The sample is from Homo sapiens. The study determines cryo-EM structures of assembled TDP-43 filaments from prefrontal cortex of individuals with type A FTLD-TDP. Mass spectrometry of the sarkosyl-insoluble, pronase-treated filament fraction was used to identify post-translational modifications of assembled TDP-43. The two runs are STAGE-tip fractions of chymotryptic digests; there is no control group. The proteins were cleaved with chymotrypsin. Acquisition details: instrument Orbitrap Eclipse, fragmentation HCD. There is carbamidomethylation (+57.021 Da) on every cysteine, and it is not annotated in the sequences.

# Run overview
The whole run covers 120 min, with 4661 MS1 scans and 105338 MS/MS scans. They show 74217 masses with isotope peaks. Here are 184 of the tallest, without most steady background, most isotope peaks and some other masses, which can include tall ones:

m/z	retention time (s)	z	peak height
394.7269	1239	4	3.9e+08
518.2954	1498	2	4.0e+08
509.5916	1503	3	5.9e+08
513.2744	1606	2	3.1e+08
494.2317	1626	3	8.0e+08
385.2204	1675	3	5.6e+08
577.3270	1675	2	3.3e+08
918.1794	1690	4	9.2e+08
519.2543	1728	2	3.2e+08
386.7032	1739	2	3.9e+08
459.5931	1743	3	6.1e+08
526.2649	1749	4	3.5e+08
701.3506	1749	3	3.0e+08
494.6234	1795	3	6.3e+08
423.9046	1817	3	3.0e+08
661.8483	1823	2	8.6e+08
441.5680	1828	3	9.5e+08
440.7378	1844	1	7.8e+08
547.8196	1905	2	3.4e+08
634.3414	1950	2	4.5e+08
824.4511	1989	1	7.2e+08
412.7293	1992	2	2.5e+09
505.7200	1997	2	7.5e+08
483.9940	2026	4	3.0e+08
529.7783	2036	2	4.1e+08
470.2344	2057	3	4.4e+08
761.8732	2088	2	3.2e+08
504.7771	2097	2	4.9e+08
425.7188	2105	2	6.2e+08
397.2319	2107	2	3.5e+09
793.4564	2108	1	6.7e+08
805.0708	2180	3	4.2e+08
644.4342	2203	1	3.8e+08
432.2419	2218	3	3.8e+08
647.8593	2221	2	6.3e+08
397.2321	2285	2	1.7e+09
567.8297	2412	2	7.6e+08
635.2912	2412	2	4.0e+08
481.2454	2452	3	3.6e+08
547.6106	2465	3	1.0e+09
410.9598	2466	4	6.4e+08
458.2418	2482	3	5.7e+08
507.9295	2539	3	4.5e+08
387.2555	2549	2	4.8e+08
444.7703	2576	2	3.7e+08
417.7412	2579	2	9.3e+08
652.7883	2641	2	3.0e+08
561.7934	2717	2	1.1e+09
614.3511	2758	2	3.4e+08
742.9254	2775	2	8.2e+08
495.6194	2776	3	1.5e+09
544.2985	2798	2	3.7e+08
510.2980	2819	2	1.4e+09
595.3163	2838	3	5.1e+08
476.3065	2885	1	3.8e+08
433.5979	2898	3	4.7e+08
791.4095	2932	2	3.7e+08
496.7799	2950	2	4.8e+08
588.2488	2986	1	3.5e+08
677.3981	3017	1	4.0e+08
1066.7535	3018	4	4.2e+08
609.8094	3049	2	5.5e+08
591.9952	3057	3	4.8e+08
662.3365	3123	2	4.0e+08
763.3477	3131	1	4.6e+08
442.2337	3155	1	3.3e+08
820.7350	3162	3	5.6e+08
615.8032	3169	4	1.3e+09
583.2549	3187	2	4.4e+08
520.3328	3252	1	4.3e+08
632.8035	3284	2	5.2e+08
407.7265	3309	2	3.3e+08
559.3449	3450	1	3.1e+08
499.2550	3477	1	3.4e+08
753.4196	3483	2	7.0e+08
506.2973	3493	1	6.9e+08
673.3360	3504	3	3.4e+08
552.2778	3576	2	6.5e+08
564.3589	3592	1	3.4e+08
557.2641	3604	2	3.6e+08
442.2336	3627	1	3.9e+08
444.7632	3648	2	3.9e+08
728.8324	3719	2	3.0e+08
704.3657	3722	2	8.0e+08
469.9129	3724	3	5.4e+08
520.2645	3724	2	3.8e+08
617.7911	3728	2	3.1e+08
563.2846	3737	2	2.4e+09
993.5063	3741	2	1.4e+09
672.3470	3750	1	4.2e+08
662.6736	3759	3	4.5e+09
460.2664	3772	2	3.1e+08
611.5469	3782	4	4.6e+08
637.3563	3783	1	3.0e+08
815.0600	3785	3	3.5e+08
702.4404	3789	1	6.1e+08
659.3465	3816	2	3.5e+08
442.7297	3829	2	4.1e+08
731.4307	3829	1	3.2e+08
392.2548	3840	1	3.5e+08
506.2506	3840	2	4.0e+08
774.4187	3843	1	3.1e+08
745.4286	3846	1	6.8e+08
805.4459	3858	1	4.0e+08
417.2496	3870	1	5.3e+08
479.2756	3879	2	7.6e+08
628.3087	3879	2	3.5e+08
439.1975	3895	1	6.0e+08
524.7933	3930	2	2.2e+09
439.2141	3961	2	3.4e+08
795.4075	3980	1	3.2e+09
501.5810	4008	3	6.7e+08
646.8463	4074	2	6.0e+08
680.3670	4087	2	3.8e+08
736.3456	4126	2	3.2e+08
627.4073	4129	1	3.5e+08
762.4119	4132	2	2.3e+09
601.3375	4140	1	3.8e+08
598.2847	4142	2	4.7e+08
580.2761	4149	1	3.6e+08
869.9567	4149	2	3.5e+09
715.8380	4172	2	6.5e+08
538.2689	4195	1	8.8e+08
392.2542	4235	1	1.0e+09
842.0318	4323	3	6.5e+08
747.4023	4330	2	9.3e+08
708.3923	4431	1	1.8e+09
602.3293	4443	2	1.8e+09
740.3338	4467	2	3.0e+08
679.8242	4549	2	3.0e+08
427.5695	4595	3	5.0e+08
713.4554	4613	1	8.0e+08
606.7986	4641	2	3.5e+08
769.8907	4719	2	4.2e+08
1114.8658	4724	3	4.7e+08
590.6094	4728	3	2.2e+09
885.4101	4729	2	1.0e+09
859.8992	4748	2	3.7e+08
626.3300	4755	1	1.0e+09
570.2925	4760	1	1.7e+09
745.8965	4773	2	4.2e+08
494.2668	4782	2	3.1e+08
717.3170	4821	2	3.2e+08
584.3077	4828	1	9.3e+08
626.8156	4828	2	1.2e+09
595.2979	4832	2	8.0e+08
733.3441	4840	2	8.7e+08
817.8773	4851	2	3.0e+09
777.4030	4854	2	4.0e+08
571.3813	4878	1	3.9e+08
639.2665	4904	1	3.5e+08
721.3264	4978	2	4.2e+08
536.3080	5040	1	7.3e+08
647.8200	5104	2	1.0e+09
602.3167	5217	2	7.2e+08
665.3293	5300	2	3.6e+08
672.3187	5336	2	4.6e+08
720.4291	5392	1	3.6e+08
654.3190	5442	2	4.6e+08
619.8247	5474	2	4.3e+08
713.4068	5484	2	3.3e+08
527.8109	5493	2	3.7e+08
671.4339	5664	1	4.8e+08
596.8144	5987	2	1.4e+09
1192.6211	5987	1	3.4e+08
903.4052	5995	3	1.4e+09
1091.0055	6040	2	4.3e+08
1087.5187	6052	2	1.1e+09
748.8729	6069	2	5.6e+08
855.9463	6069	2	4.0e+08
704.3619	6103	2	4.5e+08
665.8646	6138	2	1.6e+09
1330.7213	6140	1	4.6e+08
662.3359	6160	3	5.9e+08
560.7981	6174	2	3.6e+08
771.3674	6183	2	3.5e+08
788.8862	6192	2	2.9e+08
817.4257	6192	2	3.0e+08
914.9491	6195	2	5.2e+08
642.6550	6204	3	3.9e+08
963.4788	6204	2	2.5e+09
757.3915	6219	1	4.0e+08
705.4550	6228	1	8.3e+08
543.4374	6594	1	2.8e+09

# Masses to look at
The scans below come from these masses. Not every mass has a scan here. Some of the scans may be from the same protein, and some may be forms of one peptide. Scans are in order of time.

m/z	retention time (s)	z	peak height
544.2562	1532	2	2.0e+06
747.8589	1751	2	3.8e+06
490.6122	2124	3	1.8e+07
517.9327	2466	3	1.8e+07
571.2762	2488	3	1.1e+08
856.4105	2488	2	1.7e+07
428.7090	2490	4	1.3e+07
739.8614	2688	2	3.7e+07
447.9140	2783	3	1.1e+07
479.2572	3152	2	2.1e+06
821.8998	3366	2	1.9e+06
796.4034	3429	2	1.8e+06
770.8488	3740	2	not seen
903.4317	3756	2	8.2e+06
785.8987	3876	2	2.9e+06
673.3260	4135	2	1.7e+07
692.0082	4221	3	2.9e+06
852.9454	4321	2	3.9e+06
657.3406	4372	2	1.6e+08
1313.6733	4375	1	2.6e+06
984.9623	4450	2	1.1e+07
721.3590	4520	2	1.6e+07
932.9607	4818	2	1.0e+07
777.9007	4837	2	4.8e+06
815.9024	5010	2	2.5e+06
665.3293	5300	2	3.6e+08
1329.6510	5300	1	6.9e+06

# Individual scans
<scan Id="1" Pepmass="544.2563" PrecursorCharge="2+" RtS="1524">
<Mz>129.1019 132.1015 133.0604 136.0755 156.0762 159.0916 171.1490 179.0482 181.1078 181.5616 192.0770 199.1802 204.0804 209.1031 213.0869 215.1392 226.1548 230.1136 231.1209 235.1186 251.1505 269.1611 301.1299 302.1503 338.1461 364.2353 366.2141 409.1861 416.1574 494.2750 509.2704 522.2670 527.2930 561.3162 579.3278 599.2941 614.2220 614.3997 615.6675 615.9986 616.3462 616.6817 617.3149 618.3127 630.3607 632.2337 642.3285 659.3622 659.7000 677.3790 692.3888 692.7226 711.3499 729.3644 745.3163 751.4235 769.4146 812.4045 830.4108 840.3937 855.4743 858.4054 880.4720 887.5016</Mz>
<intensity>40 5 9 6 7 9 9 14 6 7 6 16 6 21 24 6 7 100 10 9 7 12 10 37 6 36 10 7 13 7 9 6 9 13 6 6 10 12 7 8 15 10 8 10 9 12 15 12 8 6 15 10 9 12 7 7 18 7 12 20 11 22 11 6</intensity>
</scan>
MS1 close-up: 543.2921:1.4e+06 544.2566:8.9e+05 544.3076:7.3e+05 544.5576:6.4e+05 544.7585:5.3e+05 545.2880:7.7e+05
Peptide candidates:
#1 IIHYDSEPN, probability 99%
From: AP-2 complex subunit alpha-1 (AP2A1, O95782)
Interpreted peaks: y_1 = 133.06; Y immonium = 136.08; a_2 = 199.18; y_2-17 = 213.09; y_2 = 230.11; b_3 = 364.24; internal HYD = 416.16; b_4 = 527.29; b_5 = 642.33; b_6-18 = 711.35; b_6 = 729.36; a_7 = 830.41; b_7-18 = 840.39; b_7 = 858.41

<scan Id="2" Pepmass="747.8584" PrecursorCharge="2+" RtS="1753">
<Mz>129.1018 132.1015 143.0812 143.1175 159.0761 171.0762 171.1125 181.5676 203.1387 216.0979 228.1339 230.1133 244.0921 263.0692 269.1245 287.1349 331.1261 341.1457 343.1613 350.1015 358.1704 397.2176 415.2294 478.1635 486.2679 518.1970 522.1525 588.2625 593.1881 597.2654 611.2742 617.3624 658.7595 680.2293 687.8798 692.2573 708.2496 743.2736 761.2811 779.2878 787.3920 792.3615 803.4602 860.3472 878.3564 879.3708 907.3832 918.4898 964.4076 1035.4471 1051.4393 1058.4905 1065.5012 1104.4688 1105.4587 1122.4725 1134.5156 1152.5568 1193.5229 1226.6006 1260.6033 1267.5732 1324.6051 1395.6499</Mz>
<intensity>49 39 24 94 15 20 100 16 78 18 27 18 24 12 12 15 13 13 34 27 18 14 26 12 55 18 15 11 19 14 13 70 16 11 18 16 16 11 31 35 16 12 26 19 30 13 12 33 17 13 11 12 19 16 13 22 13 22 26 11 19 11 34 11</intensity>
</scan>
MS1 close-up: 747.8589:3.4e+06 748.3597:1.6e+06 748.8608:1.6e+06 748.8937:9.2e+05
Peptide candidates:
#1 VAGDSM(+15.99)DSVKQSAAL, probability 99%
From: AP-2 complex subunit alpha-1 (AP2A1, O95782)
Interpreted peaks: y_1 = 132.10; internal AA = 143.08; a_2 = 143.12; internal SA = 159.08; b_2 = 171.11; y_2 = 203.14; internal QS = 216.10; b_3 = 228.13; internal SAA = 230.11; internal AGD = 244.09; internal M(+15.99)D = 263.07; internal QSA-18 = 269.12; internal QSA = 287.13; internal AGDS = 331.13; b_4 = 343.16; internal DSM(+15.99) = 350.10; internal QSAA = 358.17; internal KQSA = 415.23; b_12(2+) = 611.27; y_6 = 617.36; b_7 = 692.26; b_8-18 = 761.28; b_8 = 779.29; y_8 = 803.46; b_9-18 = 860.35; b_9 = 878.36; y_9 = 918.49; b_11 = 1134.52; y_11 = 1152.56; y_13-64 = 1260.60; y_12 = 1267.57; y_13 = 1324.61; y_14 = 1395.65

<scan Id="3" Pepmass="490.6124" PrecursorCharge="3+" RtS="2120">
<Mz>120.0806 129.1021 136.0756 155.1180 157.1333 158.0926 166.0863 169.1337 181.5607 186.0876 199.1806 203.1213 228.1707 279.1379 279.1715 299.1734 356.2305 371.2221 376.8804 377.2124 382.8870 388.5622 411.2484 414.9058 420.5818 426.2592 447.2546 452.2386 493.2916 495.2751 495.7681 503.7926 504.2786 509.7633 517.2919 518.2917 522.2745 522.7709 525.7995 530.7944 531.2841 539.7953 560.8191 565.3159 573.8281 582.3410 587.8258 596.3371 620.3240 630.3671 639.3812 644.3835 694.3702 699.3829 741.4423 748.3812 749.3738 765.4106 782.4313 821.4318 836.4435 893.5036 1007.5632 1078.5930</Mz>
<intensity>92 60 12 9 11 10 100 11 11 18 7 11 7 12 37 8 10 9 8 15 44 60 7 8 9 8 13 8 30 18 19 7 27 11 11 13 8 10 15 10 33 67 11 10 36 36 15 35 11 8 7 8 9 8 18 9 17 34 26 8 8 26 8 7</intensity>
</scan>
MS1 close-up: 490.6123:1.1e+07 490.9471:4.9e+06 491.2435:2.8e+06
Peptide candidates:
#1 KVQHSNAKNAILF, probability 99%
From: AP-2 complex subunit alpha-1 (AP2A1, O95782)
Interpreted peaks: F immonium = 120.08; internal NA-28 = 158.09; y_1 = 166.09; internal NA = 186.09; b_2 = 228.17; y_2 = 279.17; internal NAI = 299.17; b_3 = 356.23; b_8(2+) = 447.25; b_4 = 493.29; b_9-18(2+) = 495.28; b_9-17(2+) = 495.77; b_9(2+) = 504.28; b_10-18(2+) = 530.79; b_10-17(2+) = 531.28; b_10(2+) = 539.80; b_11-17(2+) = 587.83; b_11(2+) = 596.34; b_6 = 694.37; b_7-17 = 748.38; b_7 = 765.41; b_8 = 893.50; b_9 = 1007.56; b_10 = 1078.59

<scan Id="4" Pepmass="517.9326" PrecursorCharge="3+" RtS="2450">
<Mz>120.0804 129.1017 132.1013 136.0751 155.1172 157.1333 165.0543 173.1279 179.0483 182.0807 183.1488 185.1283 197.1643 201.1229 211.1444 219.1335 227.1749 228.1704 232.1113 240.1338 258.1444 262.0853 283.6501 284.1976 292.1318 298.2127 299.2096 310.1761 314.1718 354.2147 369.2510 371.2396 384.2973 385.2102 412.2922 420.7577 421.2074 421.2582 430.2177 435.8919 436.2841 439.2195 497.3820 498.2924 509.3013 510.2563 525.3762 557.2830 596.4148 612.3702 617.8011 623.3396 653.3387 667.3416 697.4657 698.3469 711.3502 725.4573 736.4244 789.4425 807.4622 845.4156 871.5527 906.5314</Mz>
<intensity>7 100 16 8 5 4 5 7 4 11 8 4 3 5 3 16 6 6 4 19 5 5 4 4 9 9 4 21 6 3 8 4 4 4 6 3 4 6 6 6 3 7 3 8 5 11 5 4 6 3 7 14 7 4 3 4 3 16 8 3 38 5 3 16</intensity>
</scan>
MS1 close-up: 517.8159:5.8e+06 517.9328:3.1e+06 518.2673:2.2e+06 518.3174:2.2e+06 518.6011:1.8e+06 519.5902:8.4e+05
Peptide candidates:
#1 KKNPDDFKTCVSL, probability 99%
From: AP-2 complex subunit alpha-1 (AP2A1, O95782)
Interpreted peaks: F immonium = 120.08; b_2(2+) = 129.10; y_1 = 132.10; y_2-18 = 201.12; y_2 = 219.13; b_5-17(2+) = 283.65; b_3-17 = 354.21; b_3 = 371.24; b_10(2+) = 617.80; b_11(2+) = 667.34; b_6 = 698.35; b_7 = 845.42

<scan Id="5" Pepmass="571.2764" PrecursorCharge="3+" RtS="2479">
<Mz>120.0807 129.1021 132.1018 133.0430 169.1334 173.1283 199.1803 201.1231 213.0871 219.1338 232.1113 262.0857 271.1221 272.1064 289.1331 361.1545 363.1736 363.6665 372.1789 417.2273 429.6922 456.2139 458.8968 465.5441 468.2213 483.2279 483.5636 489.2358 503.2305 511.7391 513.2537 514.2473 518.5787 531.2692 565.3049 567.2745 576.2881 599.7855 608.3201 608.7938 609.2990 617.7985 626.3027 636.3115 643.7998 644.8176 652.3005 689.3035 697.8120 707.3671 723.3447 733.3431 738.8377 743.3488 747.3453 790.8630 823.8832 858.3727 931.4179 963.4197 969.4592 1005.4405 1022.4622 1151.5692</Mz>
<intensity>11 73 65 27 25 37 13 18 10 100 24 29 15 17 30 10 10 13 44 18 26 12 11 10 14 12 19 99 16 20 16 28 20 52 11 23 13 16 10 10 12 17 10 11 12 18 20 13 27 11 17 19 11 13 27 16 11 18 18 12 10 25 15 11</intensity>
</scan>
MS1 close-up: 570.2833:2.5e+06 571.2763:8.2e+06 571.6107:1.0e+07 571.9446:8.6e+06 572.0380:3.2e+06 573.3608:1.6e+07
Relative to scan 4, the neutral mass is about 160.03 Da heavier. Shared peaks include that scan's y_1 and y_2. Moved by the same mass, divided by the ion's charge: that scan's b_3 to 531.27 (b_4 here), b_6 to 858.37 (b_7 here), b_7 to 1005.44 (b_8 here), b_10(2+) to 697.81 (b_11(2+) here), b_11(2+) to 747.35 (b_12(2+) here).
Peptide candidates:
#1 CKKNPDDFKTCVSL, probability 99%
From: AP-2 complex subunit alpha-1 (AP2A1, O95782)
Interpreted peaks: F immonium = 120.08; y_1 = 132.10; a_1 = 133.04; y_2-18 = 201.12; internal PD = 213.09; y_2 = 219.13; internal TC = 262.09; b_2-18 = 271.12; b_2-17 = 272.11; b_2 = 289.13; internal TCV = 361.15; b_6-18(2+) = 363.17; b_6-17(2+) = 363.67; b_6(2+) = 372.18; b_3 = 417.23; b_7(2+) = 429.69; b_8(2+) = 503.23; b_4-18 = 513.25; b_4-17 = 514.25; b_4 = 531.27; b_9(2+) = 567.27; b_10-18(2+) = 608.79; b_10-18(2+) M+1 = 609.30; b_10(2+) = 617.80; b_11-17(2+) = 689.30; b_11(2+) = 697.81; y_6 = 707.37; b_12-17(2+) = 738.84; b_6 = 743.35; b_12(2+) = 747.35; b_13(2+) = 790.86; b_7 = 858.37; y_8 = 969.46; b_8 = 1005.44

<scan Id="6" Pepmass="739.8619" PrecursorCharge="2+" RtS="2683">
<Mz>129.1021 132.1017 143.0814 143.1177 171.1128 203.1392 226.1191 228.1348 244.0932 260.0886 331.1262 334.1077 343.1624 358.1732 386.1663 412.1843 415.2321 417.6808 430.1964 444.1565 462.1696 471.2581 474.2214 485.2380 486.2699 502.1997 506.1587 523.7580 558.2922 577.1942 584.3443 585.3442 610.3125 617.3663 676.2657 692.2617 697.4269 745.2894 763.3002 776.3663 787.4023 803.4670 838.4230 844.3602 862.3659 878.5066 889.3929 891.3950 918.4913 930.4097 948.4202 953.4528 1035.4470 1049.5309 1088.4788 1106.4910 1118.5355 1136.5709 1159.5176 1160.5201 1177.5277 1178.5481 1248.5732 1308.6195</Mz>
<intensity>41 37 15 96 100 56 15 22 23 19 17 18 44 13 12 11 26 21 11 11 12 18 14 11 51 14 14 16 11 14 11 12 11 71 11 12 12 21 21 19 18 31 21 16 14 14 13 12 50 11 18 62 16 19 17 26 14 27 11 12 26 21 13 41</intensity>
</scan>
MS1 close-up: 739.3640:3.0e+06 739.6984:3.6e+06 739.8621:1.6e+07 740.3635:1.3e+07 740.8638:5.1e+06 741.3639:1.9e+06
Against scan 2, the neutral mass is about 15.99 Da lighter. Recurring here: scan 2's b_2, b_3, b_4, y_1, y_2, y_6, y_8 and y_9. Moved by the same mass: scan 2's b_7 to 676.27, b_8 to 763.30, b_9 to 862.37, b_11 to 1118.54, y_11 to 1136.57.
Peptide candidates:
#1 VAGDSMDSVKQSAAL, probability 99%
From: AP-2 complex subunit alpha-1 (AP2A1, O95782)
Interpreted peaks: y_1 = 132.10; internal AA = 143.08; a_2 = 143.12; b_2 = 171.11; y_2 = 203.14; b_3 = 228.13; internal AGD = 244.09; internal GDS = 260.09; internal AGDS = 331.13; internal DSM = 334.11; b_4 = 343.16; internal QSAA = 358.17; b_5-18 = 412.18; internal KQSA = 415.23; b_5 = 430.20; y_5-18 = 471.26; y_6 = 617.37; b_7 = 676.27; b_8-18 = 745.29; b_8 = 763.30; y_8 = 803.47; b_9-18 = 844.36; b_9 = 862.37; y_9 = 918.49; y_10 = 1049.53; b_11 = 1118.54; y_11 = 1136.57; y_13 = 1308.62

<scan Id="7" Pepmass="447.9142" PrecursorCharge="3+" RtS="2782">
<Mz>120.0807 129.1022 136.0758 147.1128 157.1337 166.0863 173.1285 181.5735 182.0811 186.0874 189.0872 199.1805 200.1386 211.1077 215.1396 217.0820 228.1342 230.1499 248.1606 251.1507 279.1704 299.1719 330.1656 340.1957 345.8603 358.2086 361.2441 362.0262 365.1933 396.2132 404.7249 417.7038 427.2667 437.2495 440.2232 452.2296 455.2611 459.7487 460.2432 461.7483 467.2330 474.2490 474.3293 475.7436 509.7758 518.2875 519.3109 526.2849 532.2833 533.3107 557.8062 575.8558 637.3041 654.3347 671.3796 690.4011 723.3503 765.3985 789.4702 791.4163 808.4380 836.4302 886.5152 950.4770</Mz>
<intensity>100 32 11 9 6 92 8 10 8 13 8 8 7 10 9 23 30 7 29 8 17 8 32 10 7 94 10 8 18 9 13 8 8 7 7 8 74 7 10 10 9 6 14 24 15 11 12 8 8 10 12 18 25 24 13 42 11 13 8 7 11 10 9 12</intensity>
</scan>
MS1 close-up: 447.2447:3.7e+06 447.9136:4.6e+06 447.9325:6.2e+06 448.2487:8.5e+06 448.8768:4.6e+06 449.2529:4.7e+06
Relative to scan 3, this peptide measures about 128.09 Da lighter. Recurring here: scan 3's y_1 and y_2. Shifted by that mass, divided by the ion's charge: that scan's b_3 to 228.13 (b_2 here), b_4 to 365.19 (b_3 here), b_7 to 637.30 (b_6 here), b_8 to 765.40 (b_7 here), b_9(2+) to 440.22 (b_8(2+) here).
Peptide candidates:
#1 VQHSNAKNAILF, probability 99%
From: AP-2 complex subunit alpha-1 (AP2A1, O95782)
Interpreted peaks: F immonium = 120.08; y_1 = 166.09; a_2 = 200.14; b_2-17 = 211.11; b_2 = 228.13; y_2 = 279.17; internal NAI = 299.17; b_3 = 365.19; internal KNAI = 427.27; y_8-17(2+) = 437.25; b_8(2+) = 440.22; b_4 = 452.23; b_9-17(2+) = 467.23; b_9(2+) = 475.74; b_10(2+) = 532.28; y_10(2+) = 557.81; b_6 = 637.30; b_7 = 765.40; b_9 = 950.48

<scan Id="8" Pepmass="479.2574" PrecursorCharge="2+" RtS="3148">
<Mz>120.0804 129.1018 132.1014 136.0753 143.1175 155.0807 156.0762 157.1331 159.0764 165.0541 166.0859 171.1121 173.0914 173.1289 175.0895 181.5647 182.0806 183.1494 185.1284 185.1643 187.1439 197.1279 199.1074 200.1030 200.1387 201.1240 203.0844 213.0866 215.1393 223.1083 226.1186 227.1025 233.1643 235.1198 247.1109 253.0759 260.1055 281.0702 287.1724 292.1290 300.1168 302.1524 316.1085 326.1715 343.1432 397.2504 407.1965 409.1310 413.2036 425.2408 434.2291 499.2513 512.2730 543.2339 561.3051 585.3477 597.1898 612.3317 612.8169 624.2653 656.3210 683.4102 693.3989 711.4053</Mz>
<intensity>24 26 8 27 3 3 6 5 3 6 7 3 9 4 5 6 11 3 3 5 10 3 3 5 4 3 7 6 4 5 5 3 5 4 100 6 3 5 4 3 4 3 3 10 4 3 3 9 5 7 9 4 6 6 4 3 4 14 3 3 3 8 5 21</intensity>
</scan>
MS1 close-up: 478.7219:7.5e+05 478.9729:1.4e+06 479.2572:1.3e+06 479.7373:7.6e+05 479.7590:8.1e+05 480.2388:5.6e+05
Peptide candidates:
#1 KASPDLVPM, probability 99%
From: AP-2 complex subunit alpha-1 (AP2A1, O95782)
Interpreted peaks: b_2 = 200.14; y_2 = 247.11; b_3 = 287.17; internal SPD = 300.12; internal PDL = 326.17; internal SPDL = 413.20; internal PDLV = 425.24; b_5 = 499.25; b_6 = 612.33; a_7 = 683.41; b_7-18 = 693.40; b_7 = 711.41

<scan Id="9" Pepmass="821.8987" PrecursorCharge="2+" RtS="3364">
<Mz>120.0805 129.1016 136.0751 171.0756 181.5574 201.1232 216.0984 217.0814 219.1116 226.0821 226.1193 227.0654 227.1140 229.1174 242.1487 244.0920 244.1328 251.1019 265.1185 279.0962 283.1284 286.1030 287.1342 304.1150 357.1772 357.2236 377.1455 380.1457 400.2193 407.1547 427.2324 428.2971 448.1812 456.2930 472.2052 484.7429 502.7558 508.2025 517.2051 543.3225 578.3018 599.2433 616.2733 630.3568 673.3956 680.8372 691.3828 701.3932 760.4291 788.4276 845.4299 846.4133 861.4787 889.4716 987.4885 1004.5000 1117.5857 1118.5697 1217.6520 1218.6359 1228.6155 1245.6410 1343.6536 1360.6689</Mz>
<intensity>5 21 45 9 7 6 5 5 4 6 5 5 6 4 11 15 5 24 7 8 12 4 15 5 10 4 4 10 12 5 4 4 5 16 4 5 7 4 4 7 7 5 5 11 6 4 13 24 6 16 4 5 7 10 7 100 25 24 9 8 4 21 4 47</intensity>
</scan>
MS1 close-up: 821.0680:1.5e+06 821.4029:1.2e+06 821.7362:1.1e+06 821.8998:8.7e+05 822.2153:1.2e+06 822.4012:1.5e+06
Peptide candidates:
#1 SRIVSSASTDLQDYT, probability 99%
From: AP-2 complex subunit alpha-1 (AP2A1, O95782)
Interpreted peaks: Y immonium = 136.08; internal DL-28 = 201.12; internal QD-28 = 216.10; internal TD = 217.08; b_2-17 = 227.11; internal DL = 229.12; internal LQ = 242.15; internal QD = 244.09; internal DY-28 = 251.10; y_2-18 = 265.12; internal DY = 279.10; y_2 = 283.13; internal STD-18 = 286.10; internal STD = 304.12; internal DLQ = 357.18; b_3 = 357.22; y_3-18 = 380.15; internal QDY = 407.15; a_4 = 428.30; b_4 = 456.29; internal DLQD = 472.21; b_10(2+) = 502.76; y_4-18 = 508.20; b_5 = 543.32; b_6 = 630.36; a_7 = 673.40; b_13(2+) = 680.84; b_7 = 701.39; a_8 = 760.43; b_8 = 788.43; a_9 = 861.48; b_9 = 889.47; b_10 = 1004.50; b_11 = 1117.59; a_12 = 1217.65; b_12-17 = 1228.62; b_12 = 1245.64; b_13-17 = 1343.65; b_13 = 1360.67

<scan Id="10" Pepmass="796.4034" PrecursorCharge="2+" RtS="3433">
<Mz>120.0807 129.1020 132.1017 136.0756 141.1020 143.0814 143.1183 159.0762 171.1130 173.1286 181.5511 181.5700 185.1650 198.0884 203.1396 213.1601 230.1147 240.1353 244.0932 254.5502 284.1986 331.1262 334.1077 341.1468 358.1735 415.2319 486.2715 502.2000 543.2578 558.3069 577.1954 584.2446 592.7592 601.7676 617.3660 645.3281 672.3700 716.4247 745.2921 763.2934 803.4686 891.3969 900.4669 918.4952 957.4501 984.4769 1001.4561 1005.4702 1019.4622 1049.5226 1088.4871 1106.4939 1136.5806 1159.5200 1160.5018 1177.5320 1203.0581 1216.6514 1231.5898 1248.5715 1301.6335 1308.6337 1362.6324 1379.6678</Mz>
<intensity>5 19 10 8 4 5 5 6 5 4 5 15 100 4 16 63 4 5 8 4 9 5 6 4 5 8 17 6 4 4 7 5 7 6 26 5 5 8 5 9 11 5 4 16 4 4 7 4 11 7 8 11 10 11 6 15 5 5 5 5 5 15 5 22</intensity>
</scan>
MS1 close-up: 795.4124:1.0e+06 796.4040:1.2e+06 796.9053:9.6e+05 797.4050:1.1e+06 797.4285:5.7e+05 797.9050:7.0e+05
Relative to scan 6, the neutral mass is about 113.08 Da heavier. The peaks in common include scan 6's y_1, y_2, y_6, y_8, y_9, y_10, y_11 and y_13. Moved by the same mass: that scan's b_2 to 284.20 (b_3 here).
Peptide candidates:
#1 LVAGDSMDSVKQSAAL, probability 99%
From: AP-2 complex subunit alpha-1 (AP2A1, O95782)
Interpreted peaks: y_1 = 132.10; internal AA = 143.08; internal VA-28 = 143.12; internal SA = 159.08; internal VA = 171.11; a_2 = 185.17; y_2 = 203.14; b_2 = 213.16; internal SAA = 230.11; internal AGD = 244.09; b_3 = 284.20; internal AGDS = 331.13; internal DSM = 334.11; internal QSAA = 358.17; internal KQSA = 415.23; b_11-18(2+) = 543.26; y_6 = 617.37; y_7 = 716.42; y_8 = 803.47; y_9-18 = 900.47; y_9 = 918.50; b_10-18 = 957.45; y_10 = 1049.52; y_11 = 1136.58; b_12 = 1231.59; b_13-17 = 1301.63; y_13 = 1308.63; y_14-17 = 1362.63; y_14 = 1379.67

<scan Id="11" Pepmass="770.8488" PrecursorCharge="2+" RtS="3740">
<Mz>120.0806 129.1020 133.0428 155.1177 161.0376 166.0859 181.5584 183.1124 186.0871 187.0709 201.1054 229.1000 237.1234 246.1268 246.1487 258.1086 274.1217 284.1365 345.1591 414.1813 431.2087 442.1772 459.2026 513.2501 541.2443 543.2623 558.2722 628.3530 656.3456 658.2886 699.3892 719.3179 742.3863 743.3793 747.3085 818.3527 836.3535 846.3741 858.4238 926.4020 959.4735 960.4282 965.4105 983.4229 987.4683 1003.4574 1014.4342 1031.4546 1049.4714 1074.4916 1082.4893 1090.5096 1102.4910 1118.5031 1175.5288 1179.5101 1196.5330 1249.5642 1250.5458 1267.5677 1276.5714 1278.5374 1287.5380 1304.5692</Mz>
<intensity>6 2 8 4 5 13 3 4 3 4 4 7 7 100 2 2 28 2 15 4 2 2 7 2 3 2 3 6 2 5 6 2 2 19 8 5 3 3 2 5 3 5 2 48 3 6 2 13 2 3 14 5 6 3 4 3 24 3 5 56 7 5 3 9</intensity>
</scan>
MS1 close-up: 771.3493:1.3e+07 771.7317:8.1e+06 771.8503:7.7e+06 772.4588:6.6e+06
Peptide candidates:
#1 CIANVGSREMGEAF, probability 99%
From: AP-2 complex subunit alpha-1 (AP2A1, O95782)
Interpreted peaks: F immonium = 120.08; a_1 = 133.04; y_1 = 166.09; internal AN = 186.09; internal GE = 187.07; y_2 = 237.12; a_2 = 246.13; internal GEA = 258.11; b_2 = 274.12; b_3 = 345.16; a_4 = 431.21; b_4-17 = 442.18; b_4 = 459.20; b_5-17 = 541.24; b_5 = 558.27; b_8 = 858.42; y_8 = 926.40; a_9 = 959.47; y_9-18 = 965.41; y_9 = 983.42; b_9 = 987.47; y_10 = 1082.49; a_10 = 1090.51; b_10 = 1118.50; b_11 = 1175.53; y_11-17 = 1179.51; y_11 = 1196.53; y_12-18 = 1249.56; y_12-17 = 1250.55; y_12 = 1267.57; a_12 = 1276.57; b_12-17 = 1287.54; b_12 = 1304.57

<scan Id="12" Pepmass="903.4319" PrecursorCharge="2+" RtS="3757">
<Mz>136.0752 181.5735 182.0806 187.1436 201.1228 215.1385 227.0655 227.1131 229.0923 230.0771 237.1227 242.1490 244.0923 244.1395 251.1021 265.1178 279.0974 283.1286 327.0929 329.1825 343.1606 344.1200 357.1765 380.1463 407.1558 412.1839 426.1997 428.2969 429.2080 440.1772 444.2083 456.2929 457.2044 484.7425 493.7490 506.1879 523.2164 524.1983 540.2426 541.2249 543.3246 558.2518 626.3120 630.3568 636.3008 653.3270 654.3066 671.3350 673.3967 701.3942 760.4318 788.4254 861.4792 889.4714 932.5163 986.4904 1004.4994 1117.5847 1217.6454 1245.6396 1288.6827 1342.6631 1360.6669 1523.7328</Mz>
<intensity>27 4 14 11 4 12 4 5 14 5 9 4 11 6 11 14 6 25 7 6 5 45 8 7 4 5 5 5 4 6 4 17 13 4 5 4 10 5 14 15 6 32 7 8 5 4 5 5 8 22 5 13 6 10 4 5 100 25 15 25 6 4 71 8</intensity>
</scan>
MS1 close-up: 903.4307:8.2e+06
Relative to scan 9, this peptide measures about 163.07 Da heavier. The peaks in common include that scan's b_6, b_7, b_8, b_9, b_10, b_11, b_12 and b_13.
Peptide candidates:
#1 SRIVSSASTDLQDYTY, probability 99%
From: AP-2 complex subunit alpha-1 (AP2A1, O95782)
Interpreted peaks: Y immonium = 136.08; y_1 = 182.08; b_2-17 = 227.11; internal LQ = 242.15; internal QD = 244.09; b_2 = 244.14; internal DY-28 = 251.10; y_2-18 = 265.12; internal DY = 279.10; y_2 = 283.13; internal DLQ = 357.18; internal DYT = 380.15; internal QDY = 407.16; a_4 = 428.30; b_4 = 456.29; b_10-18(2+) = 493.75; b_5 = 543.32; b_6 = 630.36; a_7 = 673.40; b_7 = 701.39; a_8 = 760.43; b_8 = 788.43; a_9 = 861.48; b_9 = 889.47; b_10-18 = 986.49; b_10 = 1004.50; b_11 = 1117.58; a_12 = 1217.65; b_12 = 1245.64; b_13-18 = 1342.66; b_13 = 1360.67; b_14 = 1523.73

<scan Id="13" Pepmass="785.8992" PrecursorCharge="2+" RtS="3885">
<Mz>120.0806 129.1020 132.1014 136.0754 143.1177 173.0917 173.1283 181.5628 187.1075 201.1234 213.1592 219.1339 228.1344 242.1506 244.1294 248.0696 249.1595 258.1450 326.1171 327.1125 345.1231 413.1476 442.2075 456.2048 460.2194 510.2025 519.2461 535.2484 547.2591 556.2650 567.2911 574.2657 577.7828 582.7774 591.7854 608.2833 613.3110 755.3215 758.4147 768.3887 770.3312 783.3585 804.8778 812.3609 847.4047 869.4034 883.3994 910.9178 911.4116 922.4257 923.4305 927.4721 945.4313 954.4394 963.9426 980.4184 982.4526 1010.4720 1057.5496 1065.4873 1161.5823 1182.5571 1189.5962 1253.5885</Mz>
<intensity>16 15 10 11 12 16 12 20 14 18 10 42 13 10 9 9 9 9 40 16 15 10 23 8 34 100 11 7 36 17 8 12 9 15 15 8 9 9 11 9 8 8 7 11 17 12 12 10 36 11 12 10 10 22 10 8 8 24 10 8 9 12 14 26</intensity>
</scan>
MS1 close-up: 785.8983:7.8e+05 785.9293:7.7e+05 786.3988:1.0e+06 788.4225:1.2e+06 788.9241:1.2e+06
Peptide candidates:
#1 LNDQHM(+15.99)GVVTAAVSL, probability 99%
From: AP-2 complex subunit alpha-1 (AP2A1, O95782)
Interpreted peaks: y_1 = 132.10; y_2-18 = 201.12; y_2 = 219.13; b_2 = 228.13; internal AAV = 242.15; internal TAA = 244.13; internal AVS = 258.15; b_8(2+) = 456.20; b_10-18(2+) = 547.26; b_10(2+) = 556.27; b_11-18(2+) = 582.78; b_11(2+) = 591.79; b_5 = 608.28; b_6 = 755.32; b_8-64 = 847.40; b_8 = 911.41; b_9 = 1010.47; b_11 = 1182.56; b_12-64 = 1189.60; b_12 = 1253.59

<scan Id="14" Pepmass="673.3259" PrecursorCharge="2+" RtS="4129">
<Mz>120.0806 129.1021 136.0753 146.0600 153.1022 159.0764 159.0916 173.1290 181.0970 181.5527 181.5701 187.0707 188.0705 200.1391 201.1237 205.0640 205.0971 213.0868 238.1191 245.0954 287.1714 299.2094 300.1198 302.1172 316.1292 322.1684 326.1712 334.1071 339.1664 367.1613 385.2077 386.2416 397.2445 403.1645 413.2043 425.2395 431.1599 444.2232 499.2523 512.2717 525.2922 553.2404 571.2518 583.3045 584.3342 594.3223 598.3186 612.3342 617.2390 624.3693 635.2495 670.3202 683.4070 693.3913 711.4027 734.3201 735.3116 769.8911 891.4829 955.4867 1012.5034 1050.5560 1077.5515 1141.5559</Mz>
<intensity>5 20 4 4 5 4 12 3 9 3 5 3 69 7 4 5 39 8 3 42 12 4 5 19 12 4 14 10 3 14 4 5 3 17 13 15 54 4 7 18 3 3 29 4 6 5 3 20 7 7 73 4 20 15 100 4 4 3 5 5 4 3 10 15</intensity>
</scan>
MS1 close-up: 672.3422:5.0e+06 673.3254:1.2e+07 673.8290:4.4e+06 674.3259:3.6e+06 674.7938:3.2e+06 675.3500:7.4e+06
Relative to scan 8, the neutral mass is about 388.14 Da heavier. Shared peaks include that scan's b_2, b_3, b_5, b_6 and b_7. Moved by the same mass: scan 8's y_2 to 635.25 (y_5 here).
Peptide candidates:
#1 KASPDLVPM(+15.99)GEW, probability 99%
From: AP-2 complex subunit alpha-1 (AP2A1, O95782)
Interpreted peaks: W immonium = 159.09; b_2 = 200.14; y_1 = 205.10; b_3 = 287.17; internal SPD = 300.12; internal PM(+15.99)G = 302.12; y_2-18 = 316.13; internal PDL = 326.17; internal M(+15.99)GE = 334.11; internal SPDL = 413.20; internal PDLV = 425.24; internal PM(+15.99)GE = 431.16; b_5 = 499.25; y_5-64 = 571.25; b_6-18 = 594.32; b_6 = 612.33; y_5-18 = 617.24; y_5 = 635.25; y_6-64 = 670.32; a_7 = 683.41; b_7-18 = 693.39; b_7 = 711.40; y_6 = 734.32; b_9 = 955.49; b_11-64 = 1077.55; b_11 = 1141.56

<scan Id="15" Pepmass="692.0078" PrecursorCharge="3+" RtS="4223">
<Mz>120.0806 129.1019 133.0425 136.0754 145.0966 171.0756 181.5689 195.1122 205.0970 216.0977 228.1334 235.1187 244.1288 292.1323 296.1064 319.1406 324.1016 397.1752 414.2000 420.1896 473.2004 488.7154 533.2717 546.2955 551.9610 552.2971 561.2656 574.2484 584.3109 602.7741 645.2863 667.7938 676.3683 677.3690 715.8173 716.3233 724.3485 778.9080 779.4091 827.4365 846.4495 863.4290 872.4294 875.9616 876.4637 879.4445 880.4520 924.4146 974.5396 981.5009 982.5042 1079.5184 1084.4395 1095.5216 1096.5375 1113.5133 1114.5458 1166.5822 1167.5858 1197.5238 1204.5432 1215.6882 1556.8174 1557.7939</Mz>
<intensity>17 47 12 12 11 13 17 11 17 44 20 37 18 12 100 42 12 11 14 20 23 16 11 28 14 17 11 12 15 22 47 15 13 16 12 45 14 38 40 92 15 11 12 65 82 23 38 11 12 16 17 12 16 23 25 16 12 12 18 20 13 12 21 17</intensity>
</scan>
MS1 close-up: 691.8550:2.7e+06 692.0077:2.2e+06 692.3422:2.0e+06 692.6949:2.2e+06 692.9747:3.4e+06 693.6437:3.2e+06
Peptide candidates:
#1 CYPPPEDAAVKGRLVECL, probability 90%
From: AP-2 complex subunit alpha-1 (AP2A1, O95782)
Interpreted peaks: a_1 = 133.04; Y immonium = 136.08; y_2 = 292.13; a_2 = 296.11; b_2 = 324.10; y_15(3+) = 551.96; y_15(3+) M+1 = 552.30; y_16(3+) = 584.31; y_14(2+) = 778.91; y_14(2+) M+1 = 779.41; y_7 = 846.45; y_16(2+) = 875.96; y_16(2+) M+1 = 876.46; y_8 = 974.54; y_11 = 1215.69; y_14 = 1556.82

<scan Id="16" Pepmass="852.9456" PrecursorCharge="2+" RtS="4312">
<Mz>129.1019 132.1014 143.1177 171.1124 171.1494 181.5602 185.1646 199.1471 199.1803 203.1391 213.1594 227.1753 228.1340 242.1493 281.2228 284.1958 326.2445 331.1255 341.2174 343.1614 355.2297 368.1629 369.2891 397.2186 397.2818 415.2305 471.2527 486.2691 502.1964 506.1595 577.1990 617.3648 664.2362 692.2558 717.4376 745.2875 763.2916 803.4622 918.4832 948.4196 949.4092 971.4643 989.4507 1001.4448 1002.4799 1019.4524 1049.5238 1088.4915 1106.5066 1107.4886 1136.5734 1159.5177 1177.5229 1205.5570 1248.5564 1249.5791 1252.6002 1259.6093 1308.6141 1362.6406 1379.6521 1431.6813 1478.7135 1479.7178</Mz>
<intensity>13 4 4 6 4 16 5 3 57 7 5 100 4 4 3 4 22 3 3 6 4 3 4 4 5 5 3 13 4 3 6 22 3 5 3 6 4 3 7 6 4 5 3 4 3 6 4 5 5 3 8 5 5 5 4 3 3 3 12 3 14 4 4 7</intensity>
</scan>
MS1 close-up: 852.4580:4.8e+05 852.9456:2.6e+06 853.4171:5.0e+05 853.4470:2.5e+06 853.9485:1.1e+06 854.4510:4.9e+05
Against scan 10, the neutral mass is about 113.08 Da heavier. Recurring here: that scan's y_2, y_6, y_8, y_9, y_10, y_11, y_13 and y_14. Shifted by that mass: that scan's b_2 to 326.24 (b_3 here), b_3 to 397.28 (b_4 here).
Peptide candidates:
#1 ILVAGDSMDSVKQSAAL, probability 99%
From: AP-2 complex subunit alpha-1 (AP2A1, O95782)
Interpreted peaks: y_1 = 132.10; internal VA-28 = 143.12; internal VA = 171.11; internal LV-28 = 185.16; a_2 = 199.18; y_2 = 203.14; internal LV = 213.16; b_2 = 227.18; internal VAG = 228.13; internal LVA = 284.20; b_3 = 326.24; internal AGDS = 331.13; internal LVAG = 341.22; internal VAGD = 343.16; a_4 = 369.29; b_4 = 397.28; internal KQSA = 415.23; y_5-18 = 471.25; y_6 = 617.36; y_8 = 803.46; y_9 = 918.48; b_10-18 = 971.46; b_10 = 989.45; y_10 = 1049.52; y_11 = 1136.57; y_13 = 1308.61; y_14-17 = 1362.64; y_14 = 1379.65; y_15 = 1478.71; y_15 M+1 = 1479.72

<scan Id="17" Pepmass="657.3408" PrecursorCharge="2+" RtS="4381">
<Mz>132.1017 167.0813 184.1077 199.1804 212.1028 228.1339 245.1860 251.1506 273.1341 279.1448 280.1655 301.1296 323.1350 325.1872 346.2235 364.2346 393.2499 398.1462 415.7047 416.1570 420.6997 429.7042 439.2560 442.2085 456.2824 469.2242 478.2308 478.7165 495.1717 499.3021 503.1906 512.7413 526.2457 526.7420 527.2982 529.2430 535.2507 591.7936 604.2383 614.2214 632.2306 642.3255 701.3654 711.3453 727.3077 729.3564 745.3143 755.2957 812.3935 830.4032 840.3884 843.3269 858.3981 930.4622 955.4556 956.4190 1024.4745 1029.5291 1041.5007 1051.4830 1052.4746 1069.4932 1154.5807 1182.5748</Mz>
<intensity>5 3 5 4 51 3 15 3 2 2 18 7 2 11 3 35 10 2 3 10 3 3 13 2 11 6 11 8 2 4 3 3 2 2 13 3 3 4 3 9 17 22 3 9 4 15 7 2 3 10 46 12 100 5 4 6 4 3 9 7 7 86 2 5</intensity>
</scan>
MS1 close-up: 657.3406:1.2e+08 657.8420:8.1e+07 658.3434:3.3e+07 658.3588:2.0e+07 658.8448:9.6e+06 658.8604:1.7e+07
Against scan 1, the neutral mass is about 226.17 Da heavier. The peaks in common include scan 1's b_3, b_4, b_5, b_6 and b_7. Moved by the same mass: scan 1's y_2 to 456.28 (y_4 here).
Peptide candidates:
#1 IIHYDSEPNLL, probability 99%
From: AP-2 complex subunit alpha-1 (AP2A1, O95782)
Interpreted peaks: y_1 = 132.10; internal PN-28 = 184.11; a_2 = 199.18; internal PN = 212.10; internal NL = 228.13; y_2 = 245.19; internal IH = 251.15; internal HY-28 = 273.13; internal HY = 301.13; internal PNL = 325.19; b_3-18 = 346.22; b_3 = 364.23; internal HYD = 416.16; b_7-18(2+) = 420.70; b_7(2+) = 429.70; y_4-17 = 439.26; y_4 = 456.28; b_8-18(2+) = 469.22; b_8(2+) = 478.23; internal YDSE = 495.17; a_4 = 499.30; internal HYDS = 503.19; b_9-18(2+) = 526.25; b_9-17(2+) = 526.74; b_4 = 527.30; internal IHYD = 529.24; b_9(2+) = 535.25; b_10(2+) = 591.79; b_5 = 642.33; a_6 = 701.37; b_6-18 = 711.35; b_6 = 729.36; a_7 = 830.40; b_7-18 = 840.39; b_7 = 858.40; b_8 = 955.46; a_9 = 1041.50; b_9-18 = 1051.48; b_9-17 = 1052.47; b_9 = 1069.49; a_10 = 1154.58; b_10 = 1182.57

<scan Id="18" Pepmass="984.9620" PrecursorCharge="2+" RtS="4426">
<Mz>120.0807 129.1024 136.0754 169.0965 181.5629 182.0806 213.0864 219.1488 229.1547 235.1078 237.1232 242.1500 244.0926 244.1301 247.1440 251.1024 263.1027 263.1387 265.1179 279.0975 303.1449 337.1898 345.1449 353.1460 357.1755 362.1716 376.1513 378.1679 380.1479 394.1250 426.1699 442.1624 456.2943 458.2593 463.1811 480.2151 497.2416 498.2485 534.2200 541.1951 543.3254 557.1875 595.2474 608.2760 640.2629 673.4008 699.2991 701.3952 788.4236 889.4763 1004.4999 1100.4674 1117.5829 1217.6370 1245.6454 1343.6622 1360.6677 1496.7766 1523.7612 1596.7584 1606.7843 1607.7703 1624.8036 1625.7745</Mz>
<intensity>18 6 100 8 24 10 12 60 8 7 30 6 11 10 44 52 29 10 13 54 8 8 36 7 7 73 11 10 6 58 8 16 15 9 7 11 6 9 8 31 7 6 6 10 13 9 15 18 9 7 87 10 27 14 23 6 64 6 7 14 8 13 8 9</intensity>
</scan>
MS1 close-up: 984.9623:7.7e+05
Relative to scan 12, the neutral mass is about 163.06 Da heavier. Shared peaks include that scan's b_7, b_8, b_9, b_10, b_11, b_12, b_13 and y_1.
Peptide candidates:
#1 SRIVSSASTDLQDYTYY, probability 99%
From: AP-2 complex subunit alpha-1 (AP2A1, O95782)
Interpreted peaks: Y immonium = 136.08; y_1 = 182.08; y_2 = 345.14; internal DLQ = 357.18; internal DYT = 380.15; b_4 = 456.29; b_5 = 543.33; a_7 = 673.40; b_7 = 701.40; b_8 = 788.42; b_9 = 889.48; b_10 = 1004.50; b_11 = 1117.58; b_12 = 1245.65; b_13-17 = 1343.66; b_13 = 1360.67; b_15-18 = 1606.78; b_15-17 = 1607.77; b_15 = 1624.80

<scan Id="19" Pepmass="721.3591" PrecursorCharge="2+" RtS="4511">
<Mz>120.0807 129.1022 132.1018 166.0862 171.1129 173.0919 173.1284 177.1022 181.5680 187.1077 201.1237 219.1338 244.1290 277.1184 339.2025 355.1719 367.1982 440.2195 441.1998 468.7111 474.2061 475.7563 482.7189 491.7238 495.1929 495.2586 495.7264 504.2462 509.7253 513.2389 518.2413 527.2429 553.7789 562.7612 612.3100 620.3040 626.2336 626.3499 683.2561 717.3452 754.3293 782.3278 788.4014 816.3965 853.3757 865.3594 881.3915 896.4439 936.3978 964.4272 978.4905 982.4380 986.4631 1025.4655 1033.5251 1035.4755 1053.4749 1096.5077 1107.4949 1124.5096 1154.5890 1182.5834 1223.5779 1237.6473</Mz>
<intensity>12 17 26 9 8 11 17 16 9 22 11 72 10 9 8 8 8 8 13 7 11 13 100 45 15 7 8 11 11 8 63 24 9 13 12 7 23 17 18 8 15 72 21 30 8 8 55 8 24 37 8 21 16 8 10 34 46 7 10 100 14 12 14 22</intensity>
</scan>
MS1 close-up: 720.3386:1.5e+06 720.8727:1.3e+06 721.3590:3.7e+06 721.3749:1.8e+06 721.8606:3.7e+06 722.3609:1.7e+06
Against scan 13, the neutral mass is about 129.08 Da lighter. The peaks in common include that scan's y_1 and y_2. Shifted by that mass, divided by the ion's charge: scan 13's b_6 to 626.23 (b_5 here), b_8 to 782.33 (b_7 here), b_9 to 881.39 (b_8 here), b_10(2+) to 491.72 (b_9(2+) here), b_11 to 1053.47 (b_10 here).
Peptide candidates:
#1 NDQHMGVVTAAVSL, probability 99%
From: AP-2 complex subunit alpha-1 (AP2A1, O95782)
Interpreted peaks: y_1 = 132.10; internal AV = 171.11; internal TA = 173.09; internal VS = 187.11; y_2-18 = 201.12; y_2 = 219.13; internal TAA = 244.13; b_8(2+) = 441.20; b_9-18(2+) = 482.72; b_9(2+) = 491.72; b_4 = 495.19; b_10-18(2+) = 518.24; b_10(2+) = 527.24; b_11(2+) = 562.76; b_5 = 626.23; b_6 = 683.26; a_7 = 754.33; b_7 = 782.33; b_8 = 881.39; b_9-18 = 964.43; b_9 = 982.44; b_10-18 = 1035.48; b_10 = 1053.47; b_11-17 = 1107.49; b_11 = 1124.51; b_12 = 1223.58

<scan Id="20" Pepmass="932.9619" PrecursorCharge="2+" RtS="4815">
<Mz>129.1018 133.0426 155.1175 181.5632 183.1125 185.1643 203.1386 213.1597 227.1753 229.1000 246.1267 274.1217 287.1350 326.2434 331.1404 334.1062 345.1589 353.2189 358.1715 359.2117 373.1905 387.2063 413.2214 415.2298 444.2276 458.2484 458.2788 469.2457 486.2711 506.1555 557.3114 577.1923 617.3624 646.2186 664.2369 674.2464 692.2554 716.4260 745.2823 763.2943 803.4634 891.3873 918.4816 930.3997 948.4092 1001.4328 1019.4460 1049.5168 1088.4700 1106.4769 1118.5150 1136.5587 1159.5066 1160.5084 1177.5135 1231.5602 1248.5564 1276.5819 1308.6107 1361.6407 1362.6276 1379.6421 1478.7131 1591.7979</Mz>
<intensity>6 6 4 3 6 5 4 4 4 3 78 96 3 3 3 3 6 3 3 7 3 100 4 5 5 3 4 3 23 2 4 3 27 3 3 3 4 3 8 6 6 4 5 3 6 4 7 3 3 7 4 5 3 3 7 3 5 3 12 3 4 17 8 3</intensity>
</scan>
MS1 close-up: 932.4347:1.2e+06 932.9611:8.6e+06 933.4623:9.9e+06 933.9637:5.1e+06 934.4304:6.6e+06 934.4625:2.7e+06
Peptide candidates:
#1 VAGDSMDSVKQSAALCLL, probability 60%
#2 CIIVMPEKMSSEKVDV, probability 15%
#3 none of these, probability 25%
From: AP-2 complex subunit alpha-1 (AP2A1, O95782), if the peptide is right
Interpreted peaks (best match): C(cam) immonium = 133.04; y_2-18 = 227.18; y_3-18 = 387.21; b_8-18 = 745.28; b_8 = 763.29; b_11 = 1118.52; b_13 = 1276.58

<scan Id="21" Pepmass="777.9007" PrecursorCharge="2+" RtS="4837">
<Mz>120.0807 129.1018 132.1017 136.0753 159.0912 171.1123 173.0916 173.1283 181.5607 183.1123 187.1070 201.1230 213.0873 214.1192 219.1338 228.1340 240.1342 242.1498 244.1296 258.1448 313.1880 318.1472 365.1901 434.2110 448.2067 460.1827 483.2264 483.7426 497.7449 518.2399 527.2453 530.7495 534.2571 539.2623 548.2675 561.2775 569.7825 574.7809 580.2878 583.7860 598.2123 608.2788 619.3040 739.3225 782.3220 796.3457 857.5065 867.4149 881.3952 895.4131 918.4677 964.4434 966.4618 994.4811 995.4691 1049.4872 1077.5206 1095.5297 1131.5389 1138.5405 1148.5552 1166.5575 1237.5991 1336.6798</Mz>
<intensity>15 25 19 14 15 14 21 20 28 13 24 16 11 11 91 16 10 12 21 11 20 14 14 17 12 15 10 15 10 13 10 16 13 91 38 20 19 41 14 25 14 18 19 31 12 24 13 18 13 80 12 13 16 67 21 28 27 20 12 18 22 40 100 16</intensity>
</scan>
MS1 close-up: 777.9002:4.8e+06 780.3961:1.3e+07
Against scan 13, the neutral mass is about 16.00 Da lighter. Recurring here: that scan's b_2, b_5, y_1 and y_2. Shifted by that mass, divided by the ion's charge: scan 13's b_6 to 739.32, b_8 to 895.41, b_8(2+) to 448.21, b_9 to 994.48, b_10(2+) to 548.27.
Peptide candidates:
#1 LNDQHMGVVTAAVSL, probability 99%
From: AP-2 complex subunit alpha-1 (AP2A1, O95782)
Interpreted peaks: y_1 = 132.10; internal AV = 171.11; internal TA = 173.09; internal VS = 187.11; y_2-18 = 201.12; y_2 = 219.13; b_2 = 228.13; internal AVS-18 = 240.13; internal AAV = 242.15; internal TAA = 244.13; internal AVS = 258.14; b_8(2+) = 448.21; b_9(2+) = 497.74; b_10-18(2+) = 539.26; b_10(2+) = 548.27; b_11-18(2+) = 574.78; a_5 = 580.29; b_11(2+) = 583.79; b_5 = 608.28; b_12(2+) = 619.30; b_6 = 739.32; b_7 = 796.35; a_8 = 867.41; b_8 = 895.41; b_9 = 994.48; b_10-18 = 1077.52; b_10 = 1095.53; b_11-18 = 1148.56; b_11 = 1166.56; b_12 = 1237.60; b_13 = 1336.68

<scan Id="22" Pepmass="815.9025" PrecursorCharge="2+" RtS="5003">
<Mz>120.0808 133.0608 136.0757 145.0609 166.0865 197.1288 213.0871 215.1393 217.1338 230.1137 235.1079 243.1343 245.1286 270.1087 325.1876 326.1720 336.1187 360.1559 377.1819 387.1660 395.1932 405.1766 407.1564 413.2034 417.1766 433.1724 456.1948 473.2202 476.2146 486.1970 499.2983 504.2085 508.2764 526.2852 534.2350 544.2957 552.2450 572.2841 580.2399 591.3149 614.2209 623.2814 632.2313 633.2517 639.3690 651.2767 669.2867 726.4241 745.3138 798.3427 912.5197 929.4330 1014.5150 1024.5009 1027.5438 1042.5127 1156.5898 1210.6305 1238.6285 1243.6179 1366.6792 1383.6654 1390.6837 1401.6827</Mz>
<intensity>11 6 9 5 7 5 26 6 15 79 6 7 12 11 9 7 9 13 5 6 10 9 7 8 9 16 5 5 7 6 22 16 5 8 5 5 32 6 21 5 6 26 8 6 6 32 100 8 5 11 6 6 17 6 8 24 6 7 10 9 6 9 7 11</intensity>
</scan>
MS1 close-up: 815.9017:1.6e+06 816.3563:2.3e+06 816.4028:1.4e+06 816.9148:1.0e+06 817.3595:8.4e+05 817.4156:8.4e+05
Against scan 1, this peptide measures about 543.29 Da heavier. Shared peaks include scan 1's y_1 and y_2. Moved by the same mass: scan 1's b_7 to 1401.68 (b_12 here).
Peptide candidates:
#1 ETISLIIHYDSEPN, probability 60%
#2 none of these, probability 40%
From: AP-2 complex subunit alpha-1 (AP2A1, O95782), if the peptide is right
Interpreted peaks: y_1 = 133.06; Y immonium = 136.08; b_2-18 = 213.09; y_2 = 230.11; b_3-18 = 326.17; b_4-18 = 413.20; b_5-18 = 526.29; b_5 = 544.30; b_6-18 = 639.37; b_12-18 = 1383.67; b_12 = 1401.68

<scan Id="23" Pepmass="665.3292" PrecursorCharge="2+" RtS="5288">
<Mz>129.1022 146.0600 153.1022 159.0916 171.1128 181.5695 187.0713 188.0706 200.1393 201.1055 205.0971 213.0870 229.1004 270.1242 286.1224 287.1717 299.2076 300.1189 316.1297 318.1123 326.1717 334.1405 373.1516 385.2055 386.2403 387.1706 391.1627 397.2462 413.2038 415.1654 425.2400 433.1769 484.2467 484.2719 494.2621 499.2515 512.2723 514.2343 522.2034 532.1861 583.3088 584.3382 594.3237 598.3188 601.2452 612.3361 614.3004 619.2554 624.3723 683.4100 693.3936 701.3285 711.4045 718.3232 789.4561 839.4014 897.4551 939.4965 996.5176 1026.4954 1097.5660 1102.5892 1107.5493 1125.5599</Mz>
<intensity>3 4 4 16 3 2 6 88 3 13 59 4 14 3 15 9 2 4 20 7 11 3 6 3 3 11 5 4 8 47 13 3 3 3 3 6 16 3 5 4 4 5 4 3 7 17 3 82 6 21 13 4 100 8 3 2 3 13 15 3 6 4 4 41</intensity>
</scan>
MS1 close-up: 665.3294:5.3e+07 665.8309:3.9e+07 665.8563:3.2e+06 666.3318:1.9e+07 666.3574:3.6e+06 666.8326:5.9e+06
Compared with scan 14, the neutral mass is about 15.99 Da lighter. Shared peaks include that scan's b_2, b_3, b_5, b_6, b_7 and y_1. Shifted by that mass: that scan's b_9 to 939.50, b_11 to 1125.56, y_5 to 619.26, y_6 to 718.32.
Peptide candidates:
#1 KASPDLVPMGEW, probability 99%
From: AP-2 complex subunit alpha-1 (AP2A1, O95782)
Interpreted peaks: W immonium = 159.09; internal GE = 187.07; b_2 = 200.14; internal PM-28 = 201.11; y_1 = 205.10; internal PD = 213.09; internal PM = 229.10; internal PMG = 286.12; b_3 = 287.17; internal SPD = 300.12; y_2-18 = 316.13; internal MGE = 318.11; internal PDL = 326.17; y_2 = 334.14; y_3-18 = 373.15; y_3 = 391.16; internal SPDL = 413.20; internal PMGE = 415.17; internal PDLV = 425.24; b_5 = 499.25; y_4 = 522.20; a_6 = 584.34; b_6-18 = 594.32; y_5-18 = 601.25; b_6 = 612.34; y_5 = 619.26; a_7 = 683.41; b_7-18 = 693.39; b_7 = 711.40; y_6 = 718.32; b_9 = 939.50; b_10 = 996.52; a_11 = 1097.57; b_11-18 = 1107.55; b_11 = 1125.56

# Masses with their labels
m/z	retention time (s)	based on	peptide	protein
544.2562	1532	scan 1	IIHYDSEPN	AP2A1
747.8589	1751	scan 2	VAGDSM(+15.99)DSVKQSAAL	AP2A1
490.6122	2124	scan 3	KVQHSNAKNAILF	AP2A1
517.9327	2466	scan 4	KKNPDDFKTCVSL	AP2A1
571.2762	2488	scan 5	CKKNPDDFKTCVSL	AP2A1
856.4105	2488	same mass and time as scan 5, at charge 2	CKKNPDDFKTCVSL	AP2A1
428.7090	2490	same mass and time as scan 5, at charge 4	CKKNPDDFKTCVSL	AP2A1
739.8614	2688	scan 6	VAGDSMDSVKQSAAL	AP2A1
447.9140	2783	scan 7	VQHSNAKNAILF	AP2A1
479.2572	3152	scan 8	KASPDLVPM	AP2A1
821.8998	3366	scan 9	SRIVSSASTDLQDYT	AP2A1
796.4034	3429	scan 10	LVAGDSMDSVKQSAAL	AP2A1
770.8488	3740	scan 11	CIANVGSREMGEAF	AP2A1
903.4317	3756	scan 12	SRIVSSASTDLQDYTY	AP2A1
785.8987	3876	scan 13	LNDQHM(+15.99)GVVTAAVSL	AP2A1
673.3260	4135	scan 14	KASPDLVPM(+15.99)GEW	AP2A1
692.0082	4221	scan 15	CYPPPEDAAVKGRLVECL	AP2A1
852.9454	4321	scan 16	ILVAGDSMDSVKQSAAL	AP2A1
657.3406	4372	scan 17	IIHYDSEPNLL	AP2A1
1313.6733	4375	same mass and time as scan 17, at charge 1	IIHYDSEPNLL	AP2A1
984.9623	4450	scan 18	SRIVSSASTDLQDYTYY	AP2A1
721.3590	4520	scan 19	NDQHMGVVTAAVSL	AP2A1
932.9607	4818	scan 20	VAGDSMDSVKQSAALCLL (uncertain)	AP2A1, if the peptide is right
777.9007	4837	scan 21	LNDQHMGVVTAAVSL	AP2A1
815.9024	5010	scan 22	ETISLIIHYDSEPN (uncertain)	AP2A1, if the peptide is right
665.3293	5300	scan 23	KASPDLVPMGEW	AP2A1
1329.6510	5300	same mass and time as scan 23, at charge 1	KASPDLVPMGEW	AP2A1

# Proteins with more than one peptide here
- Scans 1, 2, 3, 4, 5, 6, 7, 8, 9, 10, 11, 12, 13, 14, 15, 16, 17, 18, 19, 21 and 23: 18 peptides of AP-2 complex subunit alpha-1 (AP2A1, O95782). These scans cover residues 134-147, 154-170, 177-188, 196-210, 215-228, 234-250, 267-284, 299-311 and 317-327 of its 977 residues. Scans 20 and 22 may belong here too.